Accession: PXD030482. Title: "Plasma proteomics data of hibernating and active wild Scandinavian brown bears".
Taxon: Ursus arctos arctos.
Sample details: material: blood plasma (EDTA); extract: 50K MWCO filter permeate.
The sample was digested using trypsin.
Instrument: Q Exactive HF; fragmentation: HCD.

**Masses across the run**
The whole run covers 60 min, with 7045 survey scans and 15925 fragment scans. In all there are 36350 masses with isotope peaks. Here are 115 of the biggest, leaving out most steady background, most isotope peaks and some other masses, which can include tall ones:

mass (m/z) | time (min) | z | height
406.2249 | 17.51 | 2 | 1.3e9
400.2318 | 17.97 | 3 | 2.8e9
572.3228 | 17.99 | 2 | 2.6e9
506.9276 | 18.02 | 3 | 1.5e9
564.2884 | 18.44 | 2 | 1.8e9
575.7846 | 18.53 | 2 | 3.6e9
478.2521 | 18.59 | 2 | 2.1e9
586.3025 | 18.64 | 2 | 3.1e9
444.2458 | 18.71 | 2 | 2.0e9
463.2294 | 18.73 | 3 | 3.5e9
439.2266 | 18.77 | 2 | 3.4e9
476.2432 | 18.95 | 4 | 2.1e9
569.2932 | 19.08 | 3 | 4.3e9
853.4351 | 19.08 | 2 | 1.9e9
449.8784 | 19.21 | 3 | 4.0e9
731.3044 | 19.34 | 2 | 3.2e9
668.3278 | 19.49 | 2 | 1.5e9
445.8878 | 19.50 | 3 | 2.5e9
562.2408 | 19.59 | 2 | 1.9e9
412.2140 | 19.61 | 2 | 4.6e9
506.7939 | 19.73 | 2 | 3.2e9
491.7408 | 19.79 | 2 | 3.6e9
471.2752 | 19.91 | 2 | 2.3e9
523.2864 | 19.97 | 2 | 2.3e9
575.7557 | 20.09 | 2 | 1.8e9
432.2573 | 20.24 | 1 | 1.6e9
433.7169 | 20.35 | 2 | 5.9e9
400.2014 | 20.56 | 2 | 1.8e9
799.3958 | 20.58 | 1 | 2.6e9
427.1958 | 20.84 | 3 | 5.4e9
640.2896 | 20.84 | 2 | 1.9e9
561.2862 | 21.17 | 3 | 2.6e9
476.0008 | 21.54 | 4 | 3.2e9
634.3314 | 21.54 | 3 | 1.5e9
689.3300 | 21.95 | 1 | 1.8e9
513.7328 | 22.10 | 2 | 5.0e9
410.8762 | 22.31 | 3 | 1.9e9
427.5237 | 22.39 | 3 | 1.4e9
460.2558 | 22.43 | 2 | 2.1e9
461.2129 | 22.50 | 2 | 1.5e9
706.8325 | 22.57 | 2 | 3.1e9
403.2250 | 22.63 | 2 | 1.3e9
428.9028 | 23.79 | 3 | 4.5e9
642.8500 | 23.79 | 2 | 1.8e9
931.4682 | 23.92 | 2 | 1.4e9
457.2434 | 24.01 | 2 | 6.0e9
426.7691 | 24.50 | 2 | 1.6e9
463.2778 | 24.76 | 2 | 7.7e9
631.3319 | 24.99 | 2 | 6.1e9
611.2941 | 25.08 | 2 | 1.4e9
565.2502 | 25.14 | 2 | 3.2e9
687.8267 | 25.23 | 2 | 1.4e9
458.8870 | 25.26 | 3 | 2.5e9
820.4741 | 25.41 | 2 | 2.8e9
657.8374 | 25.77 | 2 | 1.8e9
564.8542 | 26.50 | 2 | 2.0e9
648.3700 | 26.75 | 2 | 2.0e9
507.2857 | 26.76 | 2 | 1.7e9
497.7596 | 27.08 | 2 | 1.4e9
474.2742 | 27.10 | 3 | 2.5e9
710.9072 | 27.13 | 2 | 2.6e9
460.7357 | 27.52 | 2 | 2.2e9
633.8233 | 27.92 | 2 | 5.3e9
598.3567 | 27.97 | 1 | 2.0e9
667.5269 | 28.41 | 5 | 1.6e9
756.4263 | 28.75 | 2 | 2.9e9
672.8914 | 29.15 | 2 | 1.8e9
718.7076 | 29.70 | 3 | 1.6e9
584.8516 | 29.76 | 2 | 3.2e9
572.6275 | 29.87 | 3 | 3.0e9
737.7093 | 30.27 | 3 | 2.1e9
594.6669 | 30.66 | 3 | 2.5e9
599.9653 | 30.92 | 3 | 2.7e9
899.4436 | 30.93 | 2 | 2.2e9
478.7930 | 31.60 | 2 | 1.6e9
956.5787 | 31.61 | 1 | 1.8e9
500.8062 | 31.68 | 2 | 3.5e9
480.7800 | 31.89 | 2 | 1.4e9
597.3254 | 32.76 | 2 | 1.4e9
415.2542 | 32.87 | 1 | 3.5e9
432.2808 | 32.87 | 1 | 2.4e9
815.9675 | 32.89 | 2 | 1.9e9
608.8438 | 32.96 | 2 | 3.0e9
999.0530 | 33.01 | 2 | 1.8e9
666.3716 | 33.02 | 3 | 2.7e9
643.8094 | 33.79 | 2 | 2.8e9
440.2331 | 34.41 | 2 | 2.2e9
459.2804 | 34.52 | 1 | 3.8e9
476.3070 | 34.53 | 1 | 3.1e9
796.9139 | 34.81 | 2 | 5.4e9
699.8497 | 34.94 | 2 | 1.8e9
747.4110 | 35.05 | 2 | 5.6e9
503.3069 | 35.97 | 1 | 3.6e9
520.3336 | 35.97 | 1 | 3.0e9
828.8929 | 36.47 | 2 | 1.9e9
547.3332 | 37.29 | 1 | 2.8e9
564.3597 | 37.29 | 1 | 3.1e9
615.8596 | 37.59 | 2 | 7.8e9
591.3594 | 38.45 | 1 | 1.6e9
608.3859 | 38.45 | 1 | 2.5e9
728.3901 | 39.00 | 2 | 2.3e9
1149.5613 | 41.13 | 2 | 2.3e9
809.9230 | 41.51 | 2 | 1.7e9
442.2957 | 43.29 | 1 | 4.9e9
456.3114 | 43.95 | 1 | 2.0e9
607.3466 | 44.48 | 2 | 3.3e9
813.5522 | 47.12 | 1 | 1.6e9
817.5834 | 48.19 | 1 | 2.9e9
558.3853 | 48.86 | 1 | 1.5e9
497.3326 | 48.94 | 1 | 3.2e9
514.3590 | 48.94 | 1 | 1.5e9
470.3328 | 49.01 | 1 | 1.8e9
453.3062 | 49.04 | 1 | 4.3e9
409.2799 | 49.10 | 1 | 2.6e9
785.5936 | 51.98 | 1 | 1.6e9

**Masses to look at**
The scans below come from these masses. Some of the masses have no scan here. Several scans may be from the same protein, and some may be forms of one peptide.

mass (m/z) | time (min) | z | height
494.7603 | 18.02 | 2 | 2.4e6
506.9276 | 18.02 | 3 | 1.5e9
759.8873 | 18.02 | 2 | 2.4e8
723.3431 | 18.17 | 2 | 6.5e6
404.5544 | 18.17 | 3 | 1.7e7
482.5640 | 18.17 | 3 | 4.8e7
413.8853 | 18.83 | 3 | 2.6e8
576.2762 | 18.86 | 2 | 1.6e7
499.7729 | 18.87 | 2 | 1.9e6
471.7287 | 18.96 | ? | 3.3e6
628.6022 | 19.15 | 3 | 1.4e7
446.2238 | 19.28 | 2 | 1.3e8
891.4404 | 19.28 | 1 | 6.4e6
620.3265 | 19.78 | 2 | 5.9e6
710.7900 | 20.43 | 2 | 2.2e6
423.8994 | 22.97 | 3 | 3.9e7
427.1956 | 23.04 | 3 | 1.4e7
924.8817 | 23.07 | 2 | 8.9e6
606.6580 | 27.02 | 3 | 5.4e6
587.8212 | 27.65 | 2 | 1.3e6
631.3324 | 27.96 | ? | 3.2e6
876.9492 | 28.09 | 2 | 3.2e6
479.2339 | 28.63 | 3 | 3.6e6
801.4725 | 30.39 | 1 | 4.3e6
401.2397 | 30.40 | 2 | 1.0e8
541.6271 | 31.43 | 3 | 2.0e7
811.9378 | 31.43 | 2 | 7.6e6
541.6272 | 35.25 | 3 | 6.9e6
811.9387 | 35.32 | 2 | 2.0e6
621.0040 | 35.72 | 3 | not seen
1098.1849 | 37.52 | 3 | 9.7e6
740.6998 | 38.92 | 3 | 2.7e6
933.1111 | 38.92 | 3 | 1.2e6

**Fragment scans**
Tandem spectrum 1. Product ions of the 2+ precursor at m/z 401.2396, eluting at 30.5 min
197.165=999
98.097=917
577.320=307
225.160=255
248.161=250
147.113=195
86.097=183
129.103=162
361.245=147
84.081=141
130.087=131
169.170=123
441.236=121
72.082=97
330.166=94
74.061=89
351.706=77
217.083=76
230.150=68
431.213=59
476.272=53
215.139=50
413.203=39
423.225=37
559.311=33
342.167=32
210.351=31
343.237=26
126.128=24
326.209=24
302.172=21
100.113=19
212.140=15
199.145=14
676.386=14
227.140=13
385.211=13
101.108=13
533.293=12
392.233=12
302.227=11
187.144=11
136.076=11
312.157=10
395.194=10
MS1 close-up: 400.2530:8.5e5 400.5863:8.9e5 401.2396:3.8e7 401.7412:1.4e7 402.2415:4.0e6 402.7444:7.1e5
Top hit: [Delta:H(2)C(2)]-VVTDLTK - good
Source protein: Albumin (ALB, A0A384C9B0, Ursus maritimus)
Peaks accounted for:
72.082,imm. V
74.061,imm. T
84.081,imm. K-NH3
86.097,imm. L/I
98.097,a1
101.108,imm. K
129.103,y1-H2O
130.087,y1-NH3
147.113,y1
187.144,internal LT-CO
197.165,a2
215.139,internal LT
217.083,internal TD
225.160,b2
230.150,y2-H2O
248.161,y2
312.157,internal TDL-H2O
326.209,b3
330.166,internal TDL
343.237,y3-H2O
361.245,y3
392.233,precursor-H2O++
423.225,b4-H2O
431.213,internal TDLT
441.236,b4
476.272,y4
559.311,y5-H2O
577.320,y5
676.386,y6

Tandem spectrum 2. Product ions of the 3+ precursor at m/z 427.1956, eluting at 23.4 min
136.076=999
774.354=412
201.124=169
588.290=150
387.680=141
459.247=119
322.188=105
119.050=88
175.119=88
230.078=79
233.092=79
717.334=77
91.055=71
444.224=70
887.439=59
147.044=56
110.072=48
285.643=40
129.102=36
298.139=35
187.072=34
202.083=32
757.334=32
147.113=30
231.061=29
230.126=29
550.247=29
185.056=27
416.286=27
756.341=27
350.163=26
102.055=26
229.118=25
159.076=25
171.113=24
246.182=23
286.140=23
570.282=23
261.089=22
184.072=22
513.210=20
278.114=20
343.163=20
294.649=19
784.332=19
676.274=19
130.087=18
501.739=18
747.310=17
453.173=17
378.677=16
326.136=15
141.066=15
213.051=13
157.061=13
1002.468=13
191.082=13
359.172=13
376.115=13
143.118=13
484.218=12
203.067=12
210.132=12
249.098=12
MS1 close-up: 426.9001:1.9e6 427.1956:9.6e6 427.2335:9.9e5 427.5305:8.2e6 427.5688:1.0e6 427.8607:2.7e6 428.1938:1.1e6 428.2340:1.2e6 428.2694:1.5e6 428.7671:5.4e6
Top hit: YNDLGEEHFR - firm
Source protein: Albumin (ALB, A0A384C9B0, Ursus maritimus)
Peaks accounted for:
102.055,imm. E
110.072,imm. H
136.076,imm. Y
143.118,internal LG-CO
159.076,internal GE-CO
171.113,internal LG
175.119,y1
187.072,internal GE
201.124,internal DL-CO
202.083,internal ND-CO
229.118,internal DL
230.078,internal ND
230.126,y3++
261.089,b2-NH3
278.114,b2
285.643,y4-H2O++
286.140,internal DLG
294.649,y4++
322.188,y2
343.163,internal NDL
350.163,y5-H2O++
359.172,y5++
376.115,b3-NH3
378.677,y6-H2O++
387.680,y6++
444.224,y7++
453.173,internal GEEH
459.247,y3
501.739,y8++
550.247,y9-NH3++
570.282,y4-H2O
588.290,y4
717.334,y5
756.341,y6-H2O
757.334,y6-NH3
774.354,y6
887.439,y7
1002.468,y8

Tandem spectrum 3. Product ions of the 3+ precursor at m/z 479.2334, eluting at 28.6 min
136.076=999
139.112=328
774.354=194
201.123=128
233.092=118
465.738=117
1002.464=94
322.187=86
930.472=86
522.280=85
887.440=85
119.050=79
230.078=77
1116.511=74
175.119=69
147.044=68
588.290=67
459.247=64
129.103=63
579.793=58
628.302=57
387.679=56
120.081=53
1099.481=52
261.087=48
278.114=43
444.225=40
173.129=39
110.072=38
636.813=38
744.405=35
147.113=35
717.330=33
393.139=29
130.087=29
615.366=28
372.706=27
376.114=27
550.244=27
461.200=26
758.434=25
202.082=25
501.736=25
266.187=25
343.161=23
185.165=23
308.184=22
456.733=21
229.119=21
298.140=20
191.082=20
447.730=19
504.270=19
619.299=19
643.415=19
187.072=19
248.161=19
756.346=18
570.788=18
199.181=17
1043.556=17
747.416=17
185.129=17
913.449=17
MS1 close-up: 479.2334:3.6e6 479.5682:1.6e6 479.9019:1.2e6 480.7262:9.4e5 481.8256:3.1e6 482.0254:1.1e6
Relative to scan 2, the neutral mass is about 156.11 Da heavier. Recurring here: scan 2's y4, y5, y6, y6++, y7, y7++, y8 and y8++.
Top hit: RYNDLGEEHFR - good
Source protein: Albumin (ALB, A0A384C9B0, Ursus maritimus)
Peaks accounted for:
110.072,imm. H
120.081,imm. F
136.076,imm. Y
175.119,y1
187.072,internal GE
201.123,internal DL-CO
202.082,internal ND-CO
229.119,internal DL
230.078,internal ND
278.114,internal YN
322.187,y2
343.161,internal NDL
387.679,y6++
393.139,internal YND
444.225,y7++
459.247,y3
501.736,y8++
550.244,y9-NH3++
588.290,y4
717.330,y5
756.346,y6-H2O
774.354,y6
887.440,y7
1002.464,y8
1099.481,y9-NH3
1116.511,y9

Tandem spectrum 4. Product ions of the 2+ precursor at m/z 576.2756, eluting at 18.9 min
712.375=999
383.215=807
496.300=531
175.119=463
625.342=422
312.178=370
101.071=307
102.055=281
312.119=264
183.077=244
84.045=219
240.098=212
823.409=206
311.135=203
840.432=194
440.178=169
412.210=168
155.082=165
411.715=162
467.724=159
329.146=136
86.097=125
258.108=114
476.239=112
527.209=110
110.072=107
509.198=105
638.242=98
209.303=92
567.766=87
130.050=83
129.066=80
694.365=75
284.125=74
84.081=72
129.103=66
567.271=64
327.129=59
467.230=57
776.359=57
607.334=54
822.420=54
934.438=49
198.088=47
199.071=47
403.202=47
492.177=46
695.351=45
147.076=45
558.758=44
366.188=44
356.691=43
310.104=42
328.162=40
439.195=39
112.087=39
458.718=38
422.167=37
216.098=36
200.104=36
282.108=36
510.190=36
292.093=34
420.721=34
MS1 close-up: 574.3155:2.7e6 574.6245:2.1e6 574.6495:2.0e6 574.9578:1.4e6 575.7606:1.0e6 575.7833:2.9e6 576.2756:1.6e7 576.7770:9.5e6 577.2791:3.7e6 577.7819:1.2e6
Top hit: EAQ[Ammonia-loss]QSEIAHR - fair
Source protein: Albumin (ALB, A0A384C9B0, Ursus maritimus), if the peptide is right
Peaks accounted for:
84.045,imm. E-H2O
86.097,imm. L/I
101.071,imm. Q
102.055,a1
110.072,imm. H
112.087,imm. R-NH3
175.119,y1
183.077,b2-H2O
198.088,internal QS-H2O
216.098,internal QS
240.098,internal Q[Ammonia-loss]Q
284.125,a3
311.135,internal AQ[Ammonia-loss]Q
312.119,b3
312.178,y2
327.129,internal Q[Ammonia-loss]QS
356.691,y6++
366.188,y3-NH3
383.215,y3
411.715,y7-H2O++
412.210,y7-NH3++
420.721,y7++
422.167,b4-H2O
440.178,b4
467.230,y8-H2O++
467.724,y8-NH3++
476.239,y8++
496.300,y4
509.198,b5-H2O
527.209,b5
567.271,precursor-H2O++
567.766,precursor-NH3++
607.334,y5-H2O
625.342,y5
638.242,b6-H2O
694.365,y6-H2O
695.351,y6-NH3
712.375,y6
822.420,y7-H2O
823.409,y7-NH3
840.432,y7
934.438,y8-NH3

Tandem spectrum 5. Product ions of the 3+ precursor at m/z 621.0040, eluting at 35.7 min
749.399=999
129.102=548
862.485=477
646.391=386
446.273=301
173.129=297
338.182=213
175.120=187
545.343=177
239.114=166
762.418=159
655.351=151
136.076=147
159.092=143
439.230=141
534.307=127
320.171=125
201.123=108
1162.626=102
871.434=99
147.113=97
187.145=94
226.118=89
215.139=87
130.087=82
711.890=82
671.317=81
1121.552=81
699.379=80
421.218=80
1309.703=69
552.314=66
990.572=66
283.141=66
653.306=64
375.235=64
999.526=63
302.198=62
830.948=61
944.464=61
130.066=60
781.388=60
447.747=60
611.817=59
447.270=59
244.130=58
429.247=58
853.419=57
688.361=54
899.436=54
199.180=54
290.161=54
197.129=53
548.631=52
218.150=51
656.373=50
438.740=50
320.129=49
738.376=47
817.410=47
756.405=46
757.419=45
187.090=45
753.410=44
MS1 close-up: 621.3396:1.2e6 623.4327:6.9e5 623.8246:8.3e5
Top hit: SLHTLFGDKLCTVASLR - firm
Source protein: Albumin (ALB, A0A384C9B0, Ursus maritimus)
Peaks accounted for:
173.129,a2
175.120,y1
187.145,internal TL-CO
197.129,internal TL-H2O
201.123,b2
215.139,internal TL
239.114,internal HT
244.130,internal DK
320.171,b3-H2O
338.182,b3
375.235,y3
421.218,b4-H2O
429.247,y4-NH3
439.230,b4
446.273,y4
534.307,b5-H2O
545.343,y5
552.314,b5
646.391,y6
655.351,y12++
699.379,b6
711.890,y13++
749.399,y7
753.410,y14-H2O++
756.405,b7
762.418,y14++
830.948,y15++
853.419,b8-H2O
862.485,y8
871.434,b8
990.572,y9
999.526,b9
1162.626,y11
1309.703,y12

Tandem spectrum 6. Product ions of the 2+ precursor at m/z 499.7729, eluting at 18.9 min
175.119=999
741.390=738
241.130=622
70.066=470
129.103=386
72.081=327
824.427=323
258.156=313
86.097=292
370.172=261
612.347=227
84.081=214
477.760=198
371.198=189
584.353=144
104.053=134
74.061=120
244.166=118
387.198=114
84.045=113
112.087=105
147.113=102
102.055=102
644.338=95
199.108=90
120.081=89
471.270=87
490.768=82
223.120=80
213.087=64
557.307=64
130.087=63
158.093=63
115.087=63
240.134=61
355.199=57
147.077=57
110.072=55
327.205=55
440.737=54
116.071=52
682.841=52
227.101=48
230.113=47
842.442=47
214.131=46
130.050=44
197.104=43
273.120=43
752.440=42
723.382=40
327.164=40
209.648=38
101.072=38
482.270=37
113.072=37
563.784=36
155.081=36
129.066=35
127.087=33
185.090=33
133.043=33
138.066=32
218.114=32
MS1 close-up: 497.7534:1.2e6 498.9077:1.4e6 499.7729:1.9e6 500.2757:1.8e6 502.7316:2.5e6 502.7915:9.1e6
Top hit: TRPSGIPDR - firm
Source protein: Ig-like domain-containing protein (A0A452QA44, Ursus americanus)
Peaks accounted for:
70.066,imm. P
74.061,a1
86.097,imm. L/I
112.087,imm. R-NH3
158.093,y1-NH3
175.119,y1
213.087,internal PD
241.130,b2-NH3
258.156,b2
273.120,y2-NH3
355.199,internal PSGI
370.172,y3-NH3
371.198,y7++
387.198,y3
440.737,y8-NH3++
482.270,y4-H2O
490.768,precursor-H2O++
557.307,y5
584.353,a6
612.347,b6
644.338,y6
723.382,y7-H2O
741.390,y7
824.427,b8

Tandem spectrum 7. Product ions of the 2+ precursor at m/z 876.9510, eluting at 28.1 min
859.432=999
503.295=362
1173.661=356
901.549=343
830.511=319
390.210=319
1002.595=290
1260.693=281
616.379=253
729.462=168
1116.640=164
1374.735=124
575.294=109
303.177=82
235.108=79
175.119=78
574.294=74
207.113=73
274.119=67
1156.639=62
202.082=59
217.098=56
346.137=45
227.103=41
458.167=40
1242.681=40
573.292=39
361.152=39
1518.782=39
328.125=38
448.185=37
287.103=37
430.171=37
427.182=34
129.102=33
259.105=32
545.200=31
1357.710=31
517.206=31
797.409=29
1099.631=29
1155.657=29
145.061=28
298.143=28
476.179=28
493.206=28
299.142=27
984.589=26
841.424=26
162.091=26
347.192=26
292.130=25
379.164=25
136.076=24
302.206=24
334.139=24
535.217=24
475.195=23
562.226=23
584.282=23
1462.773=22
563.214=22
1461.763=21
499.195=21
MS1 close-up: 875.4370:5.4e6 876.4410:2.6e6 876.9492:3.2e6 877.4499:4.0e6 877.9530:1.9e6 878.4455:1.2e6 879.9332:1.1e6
Top hit: FSGSNSGNTATLLISGAR - fair
Peaks accounted for:
145.061,internal SG
175.119,y1
202.082,internal SN
207.113,a2
217.098,b2-H2O
235.108,b2
259.105,internal GSN
274.119,b3-H2O
292.130,b3
303.177,y3
346.137,internal SGSN
361.152,b4-H2O
379.164,b4
390.210,y4
475.195,b5-H2O
476.179,b5-NH3
493.206,b5
503.295,y5
562.226,b6-H2O
563.214,b6-NH3
616.379,y6
729.462,y7
830.511,y8
901.549,y9
984.589,y10-H2O
1002.595,y10
1116.640,y11
1155.657,y12-H2O
1156.639,y12-NH3
1173.661,y12
1242.681,y13-H2O
1260.693,y13
1357.710,y14-NH3
1374.735,y14
1461.763,y15
1462.773,y15 isotope
1518.782,y16

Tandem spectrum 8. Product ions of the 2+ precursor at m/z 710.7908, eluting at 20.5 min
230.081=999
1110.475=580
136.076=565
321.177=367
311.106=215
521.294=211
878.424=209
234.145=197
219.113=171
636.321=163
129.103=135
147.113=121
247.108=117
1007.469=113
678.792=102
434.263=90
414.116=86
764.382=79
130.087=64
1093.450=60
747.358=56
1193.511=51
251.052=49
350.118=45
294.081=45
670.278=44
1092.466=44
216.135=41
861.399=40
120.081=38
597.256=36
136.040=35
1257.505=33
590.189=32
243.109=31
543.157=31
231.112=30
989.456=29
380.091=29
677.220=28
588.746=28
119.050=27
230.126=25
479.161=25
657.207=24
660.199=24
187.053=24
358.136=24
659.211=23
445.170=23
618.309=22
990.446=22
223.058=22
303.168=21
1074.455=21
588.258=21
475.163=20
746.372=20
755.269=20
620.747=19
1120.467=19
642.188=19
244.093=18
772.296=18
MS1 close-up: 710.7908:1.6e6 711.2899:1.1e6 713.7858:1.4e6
Top hit: YM[Oxidation]CENQDSISSK - firm
Source protein: Albumin (ALB, A0A384C9B0, Ursus maritimus)
Peaks accounted for:
129.103,y1-H2O
130.087,y1-NH3
136.076,imm. Y
147.113,y1
216.135,y2-H2O
223.058,internal M[Oxidation]C-CO
234.145,y2
243.109,internal NQ
244.093,internal EN
247.108,b2-CH4SO
251.052,internal M[Oxidation]C
303.168,y3-H2O
311.106,b2
321.177,y3
350.118,b3-CH4SO
358.136,internal NQD
414.116,b3
434.263,y4
445.170,internal NQDS
475.163,internal CENQ
479.161,b4-CH4SO
521.294,y5
543.157,b4
618.309,y6-H2O
620.747,y11-NH3++
636.321,y6
657.207,b5
678.792,precursor-CH4SO++
746.372,y7-H2O
747.358,y7-NH3
764.382,y7
861.399,y8-NH3
878.424,y8
989.456,y9-H2O
990.446,y9-NH3
1007.469,y9
1092.466,y10-H2O
1093.450,y10-NH3
1110.475,y10
1193.511,y11-CH4SO
1257.505,y11

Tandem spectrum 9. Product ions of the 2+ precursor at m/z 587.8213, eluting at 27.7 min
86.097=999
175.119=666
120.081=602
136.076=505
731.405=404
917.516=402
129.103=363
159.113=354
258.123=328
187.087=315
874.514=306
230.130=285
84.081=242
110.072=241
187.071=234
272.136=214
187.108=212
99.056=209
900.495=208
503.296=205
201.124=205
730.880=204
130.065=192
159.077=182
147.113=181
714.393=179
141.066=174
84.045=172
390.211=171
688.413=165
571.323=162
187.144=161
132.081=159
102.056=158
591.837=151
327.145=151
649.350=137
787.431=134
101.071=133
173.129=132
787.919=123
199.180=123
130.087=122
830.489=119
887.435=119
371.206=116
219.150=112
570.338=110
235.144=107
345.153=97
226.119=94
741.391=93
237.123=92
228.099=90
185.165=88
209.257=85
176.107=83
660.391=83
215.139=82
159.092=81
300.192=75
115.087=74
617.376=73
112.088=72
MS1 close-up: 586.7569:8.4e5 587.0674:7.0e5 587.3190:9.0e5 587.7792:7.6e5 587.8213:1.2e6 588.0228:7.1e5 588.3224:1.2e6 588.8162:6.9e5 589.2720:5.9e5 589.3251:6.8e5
Top hit: AWSVAR[Deamidated]LSQR - good
Source protein: Albumin (ALB, A0A384C9B0, Ursus maritimus)
Peaks accounted for:
84.045,imm. Q-NH3
86.097,imm. L/I
101.071,imm. Q
112.088,imm. R-NH3
159.092,imm. W
175.119,y1
230.130,a2
258.123,b2
327.145,b3-H2O
345.153,b3
390.211,y3
503.296,y4
660.391,y5
714.393,y6-NH3
731.405,y6
830.489,y7
900.495,y8-NH3
917.516,y8

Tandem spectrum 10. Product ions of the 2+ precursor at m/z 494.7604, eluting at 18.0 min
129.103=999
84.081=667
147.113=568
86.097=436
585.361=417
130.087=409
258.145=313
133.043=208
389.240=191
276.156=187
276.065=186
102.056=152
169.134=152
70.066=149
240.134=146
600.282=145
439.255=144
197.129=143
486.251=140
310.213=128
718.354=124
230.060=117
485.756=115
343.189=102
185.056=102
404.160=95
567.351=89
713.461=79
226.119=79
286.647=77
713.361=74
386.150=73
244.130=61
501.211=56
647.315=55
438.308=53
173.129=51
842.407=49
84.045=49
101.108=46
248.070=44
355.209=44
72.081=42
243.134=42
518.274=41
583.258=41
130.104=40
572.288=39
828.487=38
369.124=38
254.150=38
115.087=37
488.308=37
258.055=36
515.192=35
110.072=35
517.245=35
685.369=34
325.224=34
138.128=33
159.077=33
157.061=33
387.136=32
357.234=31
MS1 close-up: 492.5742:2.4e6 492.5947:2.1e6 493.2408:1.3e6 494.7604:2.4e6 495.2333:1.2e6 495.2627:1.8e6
Top hit: C[Carbamidomethyl]DKPVLEK - firm
Source protein: Albumin (ALB, A0A384C9B0, Ursus maritimus)
Peaks accounted for:
70.066,imm. P
72.081,imm. V
84.045,imm. E-H2O
84.081,imm. K-NH3
86.097,imm. L/I
101.108,imm. K
102.056,imm. E
129.103,y1-H2O
130.087,y1-NH3
133.043,a1
147.113,y1
169.134,internal PV-CO
197.129,internal PV
243.134,internal LE
244.130,internal DK
248.070,a2
258.055,b2-H2O
258.145,y2-H2O
276.065,b2
276.156,y2
310.213,internal PVL
325.224,internal KPV
357.234,y6++
386.150,b3-H2O
387.136,b3-NH3
389.240,y3
404.160,b3
438.308,internal KPVL
439.255,internal PVLE
485.756,precursor-H2O++
486.251,precursor-NH3++
488.308,y4
501.211,b4
567.351,y5-H2O
572.288,a5
583.258,b5-NH3
585.361,y5
600.282,b5
685.369,a6
713.361,b6
713.461,y6
828.487,y7
842.407,b7

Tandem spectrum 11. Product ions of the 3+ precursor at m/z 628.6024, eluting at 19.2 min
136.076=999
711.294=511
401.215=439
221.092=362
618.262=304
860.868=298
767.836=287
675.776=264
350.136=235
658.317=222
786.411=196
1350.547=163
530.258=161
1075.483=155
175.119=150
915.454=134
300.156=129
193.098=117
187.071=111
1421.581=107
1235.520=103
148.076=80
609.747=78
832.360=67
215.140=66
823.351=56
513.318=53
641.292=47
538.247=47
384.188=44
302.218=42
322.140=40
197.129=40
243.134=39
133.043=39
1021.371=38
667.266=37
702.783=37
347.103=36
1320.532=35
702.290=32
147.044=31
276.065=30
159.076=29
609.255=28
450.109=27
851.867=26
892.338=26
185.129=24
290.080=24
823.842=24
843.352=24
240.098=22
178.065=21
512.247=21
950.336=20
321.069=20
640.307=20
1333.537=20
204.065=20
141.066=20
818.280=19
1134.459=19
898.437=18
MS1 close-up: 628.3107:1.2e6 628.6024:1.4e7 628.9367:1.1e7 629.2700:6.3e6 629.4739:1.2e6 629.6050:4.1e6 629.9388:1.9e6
Top hit: YGELADC[Carbamidomethyl]C[Carbamidomethyl]EKQEPER - firm
Source protein: Albumin (ALB, A0A384C9B0, Ursus maritimus)
Peaks accounted for:
133.043,imm. C(cam)
136.076,imm. Y
159.076,internal GE-CO
175.119,y1
185.129,internal LA
187.071,internal GE
193.098,a2
215.140,internal EL-CO
221.092,b2
243.134,internal EL
276.065,internal DC[Carbamidomethyl]
290.080,internal C[Carbamidomethyl]E
300.156,internal GEL
321.069,internal C[Carbamidomethyl]C[Carbamidomethyl]
322.140,a3
347.103,internal ADC[Carbamidomethyl]
350.136,b3
384.188,y3-NH3
401.215,y3
450.109,internal C[Carbamidomethyl]C[Carbamidomethyl]E
512.247,y4-H2O
530.258,y4
538.247,y8++
609.255,y9-H2O++
609.747,y9-NH3++
618.262,y9++
640.307,y5-H2O
641.292,y5-NH3
658.317,y5
667.266,y10-NH3++
675.776,y10++
702.290,y11-H2O++
702.783,y11-NH3++
711.294,y11++
767.836,y12++
786.411,y6
823.351,y13-H2O++
823.842,y13-NH3++
832.360,y13++
851.867,y14-H2O++
860.868,y14++
898.437,y7-NH3
915.454,y7
1075.483,y8
1235.520,y9
1350.547,y10
1421.581,y11

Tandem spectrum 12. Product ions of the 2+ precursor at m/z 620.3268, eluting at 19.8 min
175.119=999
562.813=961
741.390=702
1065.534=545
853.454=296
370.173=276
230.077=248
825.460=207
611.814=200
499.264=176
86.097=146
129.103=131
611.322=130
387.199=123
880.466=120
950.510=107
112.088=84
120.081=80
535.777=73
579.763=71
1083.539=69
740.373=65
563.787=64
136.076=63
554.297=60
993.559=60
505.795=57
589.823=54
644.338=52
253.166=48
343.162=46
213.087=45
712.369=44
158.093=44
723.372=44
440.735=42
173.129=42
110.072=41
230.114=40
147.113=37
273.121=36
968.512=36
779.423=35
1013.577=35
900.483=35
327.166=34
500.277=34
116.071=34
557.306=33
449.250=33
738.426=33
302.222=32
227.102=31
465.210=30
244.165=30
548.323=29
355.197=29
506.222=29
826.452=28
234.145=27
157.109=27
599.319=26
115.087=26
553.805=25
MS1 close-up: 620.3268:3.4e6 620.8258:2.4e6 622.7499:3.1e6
Against scan 6, this peptide measures about 241.11 Da heavier. The peaks in common include scan 6's y1, y3, y5, y6 and y7. Moved by the same mass: scan 6's b2 to 499.264 (b4 here), b6 to 853.454 (b8 here), b8 to 1065.534 (b10 here).
Top hit: [Formyl]-VNTRPSGIPDR - fair; alternatively VNT[Formyl]RPSGIPDR - speculative
Same sequence; the site is what is uncertain.
Source protein: Ig-like domain-containing protein (A0A452QA44, Ursus americanus)
Peaks accounted for, assuming the first:
86.097,imm. L/I
112.088,imm. R-NH3
157.109,y1-H2O
158.093,y1-NH3
175.119,y1
213.087,internal PD
273.121,y2-NH3
343.162,b3
355.197,internal PSGI
370.173,y3-NH3
387.199,y3
440.735,y8-NH3++
449.250,y8++
499.264,b4
557.306,y5
611.322,precursor-H2O++
611.814,precursor-NH3++
644.338,y6
740.373,b7
741.390,y7
825.460,a8
853.454,b8
880.466,y8-NH3
950.510,b9
1065.534,b10

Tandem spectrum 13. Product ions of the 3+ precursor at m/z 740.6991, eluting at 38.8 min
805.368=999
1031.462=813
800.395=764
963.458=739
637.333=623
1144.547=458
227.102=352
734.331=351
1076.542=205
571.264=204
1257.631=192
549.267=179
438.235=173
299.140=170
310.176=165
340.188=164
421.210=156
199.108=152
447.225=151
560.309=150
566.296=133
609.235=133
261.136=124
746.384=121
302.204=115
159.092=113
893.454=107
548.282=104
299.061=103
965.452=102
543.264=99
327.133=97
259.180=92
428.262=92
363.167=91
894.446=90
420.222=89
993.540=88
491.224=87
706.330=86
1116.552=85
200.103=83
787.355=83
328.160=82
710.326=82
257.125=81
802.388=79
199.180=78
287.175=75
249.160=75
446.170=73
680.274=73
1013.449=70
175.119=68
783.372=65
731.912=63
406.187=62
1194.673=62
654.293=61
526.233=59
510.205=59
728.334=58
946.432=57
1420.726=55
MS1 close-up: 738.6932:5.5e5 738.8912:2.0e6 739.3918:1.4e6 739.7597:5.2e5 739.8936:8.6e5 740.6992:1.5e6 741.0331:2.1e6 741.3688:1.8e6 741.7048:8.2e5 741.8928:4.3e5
Top hit: [Delta:H(2)C(2)]-HPYFYAPELLYYAQQYK - tentative
Source protein: Albumin (ALB, A0A384C9B0, Ursus maritimus), if the peptide is right
Peaks accounted for:
199.108,internal PE-CO
200.103,internal AQ
227.102,internal PE
257.125,internal QQ
261.136,b2
299.140,internal YY-CO
310.176,y2
327.133,internal YY
328.160,internal AQQ
340.188,internal PEL
363.167,internal YAQ
406.187,b3-H2O
420.222,y3-H2O
421.210,y3-NH3
438.235,y3
491.224,internal YAQQ
526.233,internal YYAQ
548.282,y4-H2O
549.267,y4-NH3
566.296,y4
571.264,b4
637.333,y5
734.331,b5
783.372,y6-NH3
787.355,b6-H2O
800.395,y6
805.368,b6
946.432,y7-NH3
963.458,y7
1013.449,b8-H2O
1031.462,b8
1076.542,y8
1116.552,a9
1144.547,b9
1257.631,b10

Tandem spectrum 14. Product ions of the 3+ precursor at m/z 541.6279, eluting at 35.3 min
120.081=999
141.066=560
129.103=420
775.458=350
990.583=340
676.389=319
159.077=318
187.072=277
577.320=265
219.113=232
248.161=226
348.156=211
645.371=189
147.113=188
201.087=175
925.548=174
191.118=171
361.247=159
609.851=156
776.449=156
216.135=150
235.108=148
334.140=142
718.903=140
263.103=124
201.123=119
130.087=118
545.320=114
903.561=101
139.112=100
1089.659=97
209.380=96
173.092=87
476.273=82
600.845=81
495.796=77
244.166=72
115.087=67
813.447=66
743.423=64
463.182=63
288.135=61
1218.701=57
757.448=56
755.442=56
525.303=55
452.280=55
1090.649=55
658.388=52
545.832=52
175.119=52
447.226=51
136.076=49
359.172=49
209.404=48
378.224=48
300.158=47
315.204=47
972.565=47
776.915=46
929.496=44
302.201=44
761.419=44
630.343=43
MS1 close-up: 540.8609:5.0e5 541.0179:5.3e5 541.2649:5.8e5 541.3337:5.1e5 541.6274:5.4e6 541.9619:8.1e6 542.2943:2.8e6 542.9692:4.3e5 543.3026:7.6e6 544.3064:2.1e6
Compared with scan 1, this peptide measures about 821.40 Da heavier. The peaks in common include scan 1's y1, y2, y3, y4, y5 and y6.
Top hit: ADFAEVSKVVTDLTK - firm
Source protein: Albumin (ALB, A0A384C9B0, Ursus maritimus)
Peaks accounted for:
120.081,imm. F
129.103,y1-H2O
130.087,y1-NH3
147.113,y1
159.077,a2
173.092,internal AE-CO
187.072,b2
191.118,internal FA-CO
201.087,internal AE
201.123,internal VT
216.135,internal SK
219.113,internal FA
235.108,internal DF-CO
248.161,y2
263.103,internal DF
300.158,internal AEV
315.204,internal VSK
334.140,b3
348.156,internal FAE
361.247,y3
447.226,internal FAEV
452.280,y8++
463.182,internal DFAE
476.273,y4
495.796,y9++
577.320,y5
600.845,y11-H2O++
609.851,y11++
645.371,y12++
676.389,y6
718.903,y13++
757.448,y7-H2O
775.458,y7
903.561,y8
972.565,y9-H2O
990.583,y9
1089.659,y10
1218.701,y11

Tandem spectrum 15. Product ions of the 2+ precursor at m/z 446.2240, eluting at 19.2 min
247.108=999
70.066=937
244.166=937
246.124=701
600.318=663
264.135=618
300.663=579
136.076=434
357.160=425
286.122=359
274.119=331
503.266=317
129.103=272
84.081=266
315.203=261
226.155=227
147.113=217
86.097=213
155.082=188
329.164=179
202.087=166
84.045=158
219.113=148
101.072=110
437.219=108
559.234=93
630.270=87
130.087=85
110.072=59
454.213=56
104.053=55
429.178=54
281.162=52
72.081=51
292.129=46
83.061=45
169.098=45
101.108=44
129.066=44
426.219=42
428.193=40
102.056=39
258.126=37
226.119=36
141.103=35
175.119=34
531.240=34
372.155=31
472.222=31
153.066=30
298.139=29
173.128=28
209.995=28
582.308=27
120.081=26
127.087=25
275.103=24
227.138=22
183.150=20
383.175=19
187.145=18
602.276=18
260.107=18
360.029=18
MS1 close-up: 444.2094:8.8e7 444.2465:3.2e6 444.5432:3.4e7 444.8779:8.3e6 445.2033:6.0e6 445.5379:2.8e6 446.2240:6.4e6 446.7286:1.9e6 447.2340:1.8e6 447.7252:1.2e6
Top hit: QYPGMAPK - firm
Source protein: Ig-like domain-containing protein (A0A452QA44, Ursus americanus)
Peaks accounted for:
70.066,imm. P
84.045,imm. Q-NH3
84.081,imm. K-NH3
101.072,a1
101.108,imm. K
104.053,imm. M
127.087,internal PG-CO
129.103,y1-H2O
130.087,y1-NH3
136.076,imm. Y
141.103,internal AP-CO
147.113,y1
155.082,internal PG
169.098,internal AP
226.155,y2-H2O
227.138,y2-NH3
244.166,y2
260.107,internal GMA
264.135,a2
274.119,b2-H2O
275.103,b2-NH3
286.122,internal PGM
292.129,b2
300.663,y6++
315.203,y3
357.160,internal PGMA
372.155,b3-NH3
428.193,b4-H2O
429.178,b4-NH3
437.219,precursor-H2O++
454.213,internal PGMAP
503.266,y5
559.234,b5-H2O
600.318,y6
630.270,b6-H2O

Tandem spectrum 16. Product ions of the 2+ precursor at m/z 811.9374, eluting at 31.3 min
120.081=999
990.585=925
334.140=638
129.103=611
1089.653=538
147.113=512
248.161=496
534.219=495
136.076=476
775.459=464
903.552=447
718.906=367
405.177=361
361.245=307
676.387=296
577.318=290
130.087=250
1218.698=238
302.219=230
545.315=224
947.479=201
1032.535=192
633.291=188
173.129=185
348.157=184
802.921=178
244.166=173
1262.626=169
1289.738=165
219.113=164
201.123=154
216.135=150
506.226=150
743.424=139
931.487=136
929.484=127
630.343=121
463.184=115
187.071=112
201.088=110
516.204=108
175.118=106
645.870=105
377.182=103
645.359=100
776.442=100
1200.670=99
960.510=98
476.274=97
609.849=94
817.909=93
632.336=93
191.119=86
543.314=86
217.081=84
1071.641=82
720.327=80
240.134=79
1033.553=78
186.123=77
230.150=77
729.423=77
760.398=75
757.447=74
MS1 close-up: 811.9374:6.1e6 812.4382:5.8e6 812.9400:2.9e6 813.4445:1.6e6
Same neutral mass as scan 14, at another charge, but 4 min earlier. Shared peaks include that scan's y6, y7, y8, y9, y10, y11, y11++ and y13++.
Top hit: ADFAEVSKVVTDLTK - firm
Source protein: Albumin (ALB, A0A384C9B0, Ursus maritimus)
Peaks accounted for:
120.081,imm. F
129.103,y1-H2O
130.087,y1-NH3
147.113,y1
173.129,internal VT-CO
187.071,b2
191.119,internal FA-CO
201.088,internal AE
201.123,internal VT
216.135,internal SK
217.081,internal TD
219.113,internal FA
230.150,y2-H2O
248.161,y2
334.140,b3
348.157,internal FAE
361.245,y3
377.182,a4
405.177,b4
463.184,internal DFAE
476.274,y4
506.226,a5
516.204,b5-H2O
534.219,b5
577.318,y5
609.849,y11++
633.291,b6
676.387,y6
718.906,y13++
720.327,b7
757.447,y7-H2O
775.459,y7
903.552,y8
929.484,b9-H2O
947.479,b9
990.585,y9
1071.641,y10-H2O
1089.653,y10
1218.698,y11
1262.626,b12
1289.738,y12

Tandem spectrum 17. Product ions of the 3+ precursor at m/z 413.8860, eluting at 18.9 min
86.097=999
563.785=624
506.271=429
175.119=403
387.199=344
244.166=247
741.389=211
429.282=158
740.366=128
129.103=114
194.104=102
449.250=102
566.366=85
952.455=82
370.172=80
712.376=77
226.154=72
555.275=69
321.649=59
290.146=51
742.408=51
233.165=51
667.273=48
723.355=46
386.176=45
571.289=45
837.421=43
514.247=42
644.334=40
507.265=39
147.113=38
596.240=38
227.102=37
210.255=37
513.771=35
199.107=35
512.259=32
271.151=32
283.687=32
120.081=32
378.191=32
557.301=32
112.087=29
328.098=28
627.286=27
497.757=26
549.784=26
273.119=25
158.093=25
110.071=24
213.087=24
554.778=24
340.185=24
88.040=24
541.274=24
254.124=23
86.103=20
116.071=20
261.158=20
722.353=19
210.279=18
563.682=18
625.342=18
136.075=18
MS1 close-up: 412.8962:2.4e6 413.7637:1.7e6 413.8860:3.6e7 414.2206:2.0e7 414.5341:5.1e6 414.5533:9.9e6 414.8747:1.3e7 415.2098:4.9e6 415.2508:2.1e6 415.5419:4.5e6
Top hit: VNT[Formyl]RPSGIPDR - tentative; alternatively [Formyl]-VNTRPSGIPDR - tentative
Same sequence; the site is what is uncertain.
Source protein: Ig-like domain-containing protein (A0A452QA44, Ursus americanus)
Peaks accounted for, assuming the first:
86.097,imm. L/I
88.040,imm. D
112.087,imm. R-NH3
158.093,y1-NH3
175.119,y1
194.104,y3++
213.087,internal PD
273.119,y2-NH3
290.146,y2
370.172,y3-NH3
387.199,y3
449.250,y8++
513.771,y9++
557.301,y5
644.334,y6
712.376,a7
722.353,b7-H2O
740.366,b7
741.389,y7

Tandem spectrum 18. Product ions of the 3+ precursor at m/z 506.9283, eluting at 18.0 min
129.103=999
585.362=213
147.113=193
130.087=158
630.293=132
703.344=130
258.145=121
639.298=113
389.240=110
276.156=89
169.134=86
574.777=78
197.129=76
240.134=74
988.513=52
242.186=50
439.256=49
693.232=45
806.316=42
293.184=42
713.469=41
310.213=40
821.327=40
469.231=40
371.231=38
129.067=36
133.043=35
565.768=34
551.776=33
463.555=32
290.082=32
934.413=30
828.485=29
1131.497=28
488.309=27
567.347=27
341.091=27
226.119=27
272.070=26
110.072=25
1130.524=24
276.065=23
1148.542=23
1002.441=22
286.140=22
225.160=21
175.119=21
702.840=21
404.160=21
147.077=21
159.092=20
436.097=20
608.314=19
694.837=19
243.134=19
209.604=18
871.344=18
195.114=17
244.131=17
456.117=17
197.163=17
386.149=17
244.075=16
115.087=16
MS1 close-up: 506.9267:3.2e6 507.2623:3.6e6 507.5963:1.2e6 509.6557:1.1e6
Relative to scan 10, the neutral mass is about 530.26 Da heavier. The two peak together, so the shorter may have broken off the longer in the ion source. Recurring here: that scan's y1, y2, y3, y4, y5 and y7. Shifted by that mass: that scan's b2 to 806.316 (b6 here), b3 to 934.413 (b7 here), b5 to 1130.524 (b9 here).
Top hit: LKEC[Carbamidomethyl]C[Carbamidomethyl]DKPVLEK - firm
Source protein: Albumin (ALB, A0A384C9B0, Ursus maritimus)
Peaks accounted for:
129.103,y1-H2O
130.087,y1-NH3
133.043,imm. C(cam)
147.113,y1
169.134,internal PV-CO
197.129,internal PV
225.160,b2-NH3
242.186,b2
243.134,internal LE
244.131,internal DK
258.145,y2-H2O
272.070,internal EC[Carbamidomethyl]-H2O
276.065,internal C[Carbamidomethyl]D
276.156,y2
290.082,internal EC[Carbamidomethyl]
293.184,y5++
310.213,internal PVL
371.231,b3
389.240,y3
404.160,internal C[Carbamidomethyl]DK
436.097,internal C[Carbamidomethyl]C[Carbamidomethyl]D
439.256,internal PVLE
469.231,y11+++
488.309,y4
565.768,b9++
567.347,y5-H2O
574.777,y9++
585.362,y5
630.293,y10-H2O++
639.298,y10++
694.837,y11-NH3++
703.344,y11++
806.316,b6
828.485,y7
934.413,b7
988.513,y8
1130.524,b9
1148.542,y9

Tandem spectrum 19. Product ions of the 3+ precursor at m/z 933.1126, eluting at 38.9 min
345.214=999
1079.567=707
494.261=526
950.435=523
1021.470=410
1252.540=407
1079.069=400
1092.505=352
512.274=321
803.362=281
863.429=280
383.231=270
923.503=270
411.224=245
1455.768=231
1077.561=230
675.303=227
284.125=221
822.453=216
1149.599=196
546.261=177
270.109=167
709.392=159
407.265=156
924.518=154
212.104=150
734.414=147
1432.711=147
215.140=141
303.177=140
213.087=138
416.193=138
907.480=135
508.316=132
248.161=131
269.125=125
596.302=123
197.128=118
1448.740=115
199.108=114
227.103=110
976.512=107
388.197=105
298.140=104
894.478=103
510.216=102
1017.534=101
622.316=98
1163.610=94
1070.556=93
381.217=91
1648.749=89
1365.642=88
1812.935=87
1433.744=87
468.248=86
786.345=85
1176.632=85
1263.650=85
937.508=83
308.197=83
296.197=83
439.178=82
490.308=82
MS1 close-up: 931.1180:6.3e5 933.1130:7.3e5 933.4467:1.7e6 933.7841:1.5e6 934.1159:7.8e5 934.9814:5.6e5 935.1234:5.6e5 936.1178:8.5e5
Top hit: NPGFPPLVTPEPDALC[Carbamidomethyl]AAFQENEQR - firm
Source protein: Albumin (ALB, A0A384C9B0, Ursus maritimus)
Peaks accounted for:
212.104,b2
269.125,b3
284.125,internal PDA
303.177,y2
308.197,internal PPL
388.197,a4
407.265,internal PPLV
416.193,b4
508.316,internal PPLVT
546.261,y4
675.303,y5
786.345,y6-NH3
803.362,y6
822.453,b8
923.503,b9
950.435,y7
1021.470,y8
1092.505,y9
1149.599,b11
1252.540,y10
1365.642,y11
1432.711,b14
1648.749,y14

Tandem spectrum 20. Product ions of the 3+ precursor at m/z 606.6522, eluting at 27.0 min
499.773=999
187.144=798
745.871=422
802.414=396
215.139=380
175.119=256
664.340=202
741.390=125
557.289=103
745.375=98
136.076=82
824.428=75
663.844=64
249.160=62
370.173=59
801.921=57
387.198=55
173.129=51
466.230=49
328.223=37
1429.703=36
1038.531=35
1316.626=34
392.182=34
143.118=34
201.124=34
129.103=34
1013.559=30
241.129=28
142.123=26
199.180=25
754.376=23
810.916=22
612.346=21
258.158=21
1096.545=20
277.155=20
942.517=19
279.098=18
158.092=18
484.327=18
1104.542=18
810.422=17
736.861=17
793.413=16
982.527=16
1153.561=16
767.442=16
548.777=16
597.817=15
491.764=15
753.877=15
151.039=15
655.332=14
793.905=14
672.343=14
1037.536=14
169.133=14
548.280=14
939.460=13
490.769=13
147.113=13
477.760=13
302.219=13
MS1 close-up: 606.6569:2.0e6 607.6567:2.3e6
Relative to scan 6, this peptide measures about 819.40 Da heavier. Recurring here: that scan's y1, y3 and y7.
Top hit: TLIYDVN[Deamidated]TRPSGIPDR - firm
Source protein: Ig-like domain-containing protein (A0A452QA44, Ursus americanus)
Peaks accounted for:
136.076,imm. Y
158.092,y1-NH3
175.119,y1
187.144,a2
215.139,b2
249.160,internal IY-CO
258.158,internal TR
277.155,internal IY
279.098,internal YD
328.223,b3
370.173,y3-NH3
387.198,y3
392.182,internal IYD
490.769,y9-H2O++
499.773,y9++
548.280,y10-H2O++
548.777,y10-NH3++
557.289,y10++
597.817,y11-H2O++
655.332,y12-H2O++
664.340,y12++
736.861,y13-H2O++
741.390,y7
745.871,y13++
793.413,y14-H2O++
793.905,y14-NH3++
802.414,y14++
1096.545,y10-NH3

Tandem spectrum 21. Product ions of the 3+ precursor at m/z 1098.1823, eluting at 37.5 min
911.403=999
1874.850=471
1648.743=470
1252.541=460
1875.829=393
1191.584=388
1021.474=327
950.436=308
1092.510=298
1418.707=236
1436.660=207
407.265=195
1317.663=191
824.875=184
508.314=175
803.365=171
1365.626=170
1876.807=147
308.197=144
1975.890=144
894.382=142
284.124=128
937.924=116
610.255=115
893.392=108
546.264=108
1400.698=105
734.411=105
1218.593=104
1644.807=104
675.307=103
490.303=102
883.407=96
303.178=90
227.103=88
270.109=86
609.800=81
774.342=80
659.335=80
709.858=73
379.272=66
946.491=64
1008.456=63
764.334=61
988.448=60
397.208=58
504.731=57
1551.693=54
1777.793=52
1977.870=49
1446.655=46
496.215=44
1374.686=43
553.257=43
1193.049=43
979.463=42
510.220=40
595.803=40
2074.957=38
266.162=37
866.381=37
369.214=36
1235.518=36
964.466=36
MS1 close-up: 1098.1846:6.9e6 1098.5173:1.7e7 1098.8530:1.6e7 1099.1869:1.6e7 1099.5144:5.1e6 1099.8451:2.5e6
Against scan 19, the neutral mass is about 495.21 Da heavier. The peaks in common include scan 19's y5, y6, y7, y8, y9, y10, y11 and y14. Moved by the same mass: scan 19's b3 to 764.334 (b7 here), b4 to 911.403 (b8 here), b8 to 1317.663 (b12 here), b9 to 1418.707 (b13 here), b11 to 1644.807 (b15 here).
Top hit: HKDDNPGFPPLVTPEPDALC[Carbamidomethyl]AAFQENEQR - firm
Source protein: Albumin (ALB, A0A384C9B0, Ursus maritimus)
Peaks accounted for:
227.103,internal PE
266.162,b2
284.124,internal PDA
303.178,y2
308.197,internal PPL
397.208,internal PDAL
407.265,internal PPLV
496.215,b4
504.731,b9++
508.314,internal PPLVT
510.220,internal PEPDA
546.264,y4
553.257,b10++
609.800,b11++
610.255,b5
659.335,b12++
675.307,y5
709.858,b13++
764.334,b7
803.365,y6
824.875,y14++
883.407,a8
893.392,b8-H2O
894.382,b8-NH3
911.403,b8
937.924,y16++
950.436,y7
964.466,b18++
988.448,y17++
1008.456,b9
1021.474,y8
1092.510,y9
1191.584,y21++
1218.593,b11
1235.518,y10-NH3
1252.541,y10
1317.663,b12
1365.626,y11
1400.698,b13-H2O
1418.707,b13
1436.660,y12
1551.693,y13
1644.807,b15
1648.743,y14
1777.793,y15
1874.850,y16
1975.890,y17
2074.957,y18

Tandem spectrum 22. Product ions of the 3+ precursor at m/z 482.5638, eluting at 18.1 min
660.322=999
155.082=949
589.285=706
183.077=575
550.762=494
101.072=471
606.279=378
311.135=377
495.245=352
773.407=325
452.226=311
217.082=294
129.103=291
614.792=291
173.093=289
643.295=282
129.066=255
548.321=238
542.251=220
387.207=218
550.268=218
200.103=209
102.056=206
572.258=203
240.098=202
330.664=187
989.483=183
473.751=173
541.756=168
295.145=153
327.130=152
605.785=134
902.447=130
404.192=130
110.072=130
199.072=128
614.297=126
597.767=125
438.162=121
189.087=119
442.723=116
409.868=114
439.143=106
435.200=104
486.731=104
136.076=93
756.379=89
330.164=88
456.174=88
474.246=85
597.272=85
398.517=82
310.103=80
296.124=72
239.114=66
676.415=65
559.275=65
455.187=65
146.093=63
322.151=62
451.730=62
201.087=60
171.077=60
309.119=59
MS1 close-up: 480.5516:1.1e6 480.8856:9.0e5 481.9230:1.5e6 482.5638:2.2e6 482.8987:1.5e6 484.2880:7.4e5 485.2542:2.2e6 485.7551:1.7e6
Top hit: EAQQSEIAHRYN - firm
Source protein: Albumin (ALB, A0A384C9B0, Ursus maritimus)
Peaks accounted for:
101.072,imm. Q
102.056,a1
110.072,imm. H
136.076,imm. Y
173.093,a2
183.077,b2-H2O
189.087,internal SE-CO
199.072,internal SE-H2O
200.103,internal AQ
201.087,b2
217.082,internal SE
295.145,y4++
296.124,y2
311.135,b3-H2O
322.151,y5-NH3++
330.164,internal SEI
330.664,y5++
387.207,y6++
435.200,y3-NH3
442.723,y7-H2O++
451.730,y7++
452.226,y3
486.731,y8-NH3++
495.245,y8++
550.268,y9-H2O++
550.762,y9-NH3++
559.275,y9++
572.258,y4-NH3
589.285,y4
614.297,y10-H2O++
614.792,y10-NH3++
643.295,y5-NH3
660.322,y5
756.379,y6-NH3
773.407,y6
902.447,y7
989.483,y8

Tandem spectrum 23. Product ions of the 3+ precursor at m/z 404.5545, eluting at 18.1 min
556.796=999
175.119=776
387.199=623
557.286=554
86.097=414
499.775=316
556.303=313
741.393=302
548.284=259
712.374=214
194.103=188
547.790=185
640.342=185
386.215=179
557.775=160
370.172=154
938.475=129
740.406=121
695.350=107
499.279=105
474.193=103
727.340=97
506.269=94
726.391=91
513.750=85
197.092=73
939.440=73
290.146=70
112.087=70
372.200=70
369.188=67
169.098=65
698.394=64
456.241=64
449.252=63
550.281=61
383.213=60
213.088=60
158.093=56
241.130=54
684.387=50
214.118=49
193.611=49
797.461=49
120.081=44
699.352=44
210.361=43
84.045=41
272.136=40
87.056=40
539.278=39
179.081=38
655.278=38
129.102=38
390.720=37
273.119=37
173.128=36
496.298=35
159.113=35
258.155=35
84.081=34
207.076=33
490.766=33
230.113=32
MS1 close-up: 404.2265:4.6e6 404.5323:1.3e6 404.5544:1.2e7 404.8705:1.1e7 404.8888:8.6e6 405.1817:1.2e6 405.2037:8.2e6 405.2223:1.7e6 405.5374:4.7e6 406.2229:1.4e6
Against scan 6, this peptide measures about 213.11 Da heavier. Shared peaks include that scan's y1, y3 and y7.
Top hit: VNTRPSGIPDR - firm
Source protein: Ig-like domain-containing protein (A0A452QA44, Ursus americanus)
Peaks accounted for:
86.097,imm. L/I
87.056,imm. N
112.087,imm. R-NH3
158.093,y1-NH3
175.119,y1
194.103,y3++
197.092,b2-NH3
213.088,internal PD
214.118,b2
258.155,internal TR
272.136,y2-H2O
273.119,y2-NH3
290.146,y2
369.188,y3-H2O
370.172,y3-NH3
372.200,internal NTR
387.199,y3
449.252,y8++
490.766,y9-H2O++
499.775,y9++
547.790,y10-H2O++
548.284,y10-NH3++
556.796,y10++
695.350,b7-NH3
712.374,b7
741.393,y7

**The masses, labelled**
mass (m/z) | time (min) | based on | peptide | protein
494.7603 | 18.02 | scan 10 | C[Carbamidomethyl]DKPVLEK | ALB
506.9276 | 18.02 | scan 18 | LKEC[Carbamidomethyl]C[Carbamidomethyl]DKPVLEK | ALB
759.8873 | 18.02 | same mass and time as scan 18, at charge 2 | LKEC[Carbamidomethyl]C[Carbamidomethyl]DKPVLEK | ALB
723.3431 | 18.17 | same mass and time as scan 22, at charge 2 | EAQQSEIAHRYN | ALB
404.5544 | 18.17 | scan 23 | VNTRPSGIPDR | Ig-like domain-containing protein (A0A452QA44)
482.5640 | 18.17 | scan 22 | EAQQSEIAHRYN | ALB
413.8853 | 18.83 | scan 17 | VNT[Formyl]RPSGIPDR (site uncertain) | Ig-like domain-containing protein (A0A452QA44)
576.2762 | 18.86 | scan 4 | EAQ[Ammonia-loss]QSEIAHR (uncertain) | ALB, if the peptide is right
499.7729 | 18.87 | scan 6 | TRPSGIPDR | Ig-like domain-containing protein (A0A452QA44)
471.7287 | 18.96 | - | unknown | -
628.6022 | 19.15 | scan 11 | YGELADC[Carbamidomethyl]C[Carbamidomethyl]EKQEPER | ALB
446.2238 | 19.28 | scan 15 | QYPGMAPK | Ig-like domain-containing protein (A0A452QA44)
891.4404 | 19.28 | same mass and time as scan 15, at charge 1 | QYPGMAPK | Ig-like domain-containing protein (A0A452QA44)
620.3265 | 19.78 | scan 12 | [Formyl]-VNTRPSGIPDR (site uncertain) | Ig-like domain-containing protein (A0A452QA44)
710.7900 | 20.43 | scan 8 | YM[Oxidation]CENQDSISSK | ALB
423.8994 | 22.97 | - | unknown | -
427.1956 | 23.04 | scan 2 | YNDLGEEHFR | ALB
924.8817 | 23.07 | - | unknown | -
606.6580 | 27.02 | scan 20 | TLIYDVN[Deamidated]TRPSGIPDR | Ig-like domain-containing protein (A0A452QA44)
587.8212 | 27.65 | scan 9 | AWSVAR[Deamidated]LSQR | ALB
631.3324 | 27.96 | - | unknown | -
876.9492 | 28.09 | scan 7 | FSGSNSGNTATLLISGAR (uncertain) | -
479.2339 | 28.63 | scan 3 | RYNDLGEEHFR | ALB
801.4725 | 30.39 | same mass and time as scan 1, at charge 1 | [Delta:H(2)C(2)]-VVTDLTK | ALB
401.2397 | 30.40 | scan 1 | [Delta:H(2)C(2)]-VVTDLTK | ALB
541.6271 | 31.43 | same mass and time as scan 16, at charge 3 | ADFAEVSKVVTDLTK | ALB
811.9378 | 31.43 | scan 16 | ADFAEVSKVVTDLTK | ALB
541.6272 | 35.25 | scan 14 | ADFAEVSKVVTDLTK | ALB
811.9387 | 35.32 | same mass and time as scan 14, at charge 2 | ADFAEVSKVVTDLTK | ALB
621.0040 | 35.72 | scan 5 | SLHTLFGDKLCTVASLR | ALB
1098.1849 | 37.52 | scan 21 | HKDDNPGFPPLVTPEPDALC[Carbamidomethyl]AAFQENEQR | ALB
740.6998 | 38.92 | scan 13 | [Delta:H(2)C(2)]-HPYFYAPELLYYAQQYK (uncertain) | ALB, if the peptide is right
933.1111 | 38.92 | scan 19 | NPGFPPLVTPEPDALC[Carbamidomethyl]AAFQENEQR | ALB

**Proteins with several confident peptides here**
- Scans 1, 2, 3, 5, 8, 9, 10, 11, 14, 16, 18, 19, 21 and 22: 13 peptides of Albumin (ALB, A0A384C9B0, Ursus maritimus). These scans cover residues 25-44, 89-105, 108-122, 129-157, 237-246, 250-264 and 287-310 of its 608 residues. Scans 4 and 13 may belong here too.
- Scans 6, 12, 15, 17, 20 and 23: 4 peptides of Ig-like domain-containing protein (A0A452QA44, Ursus americanus). These scans cover residues 53-76 of its 143 residues.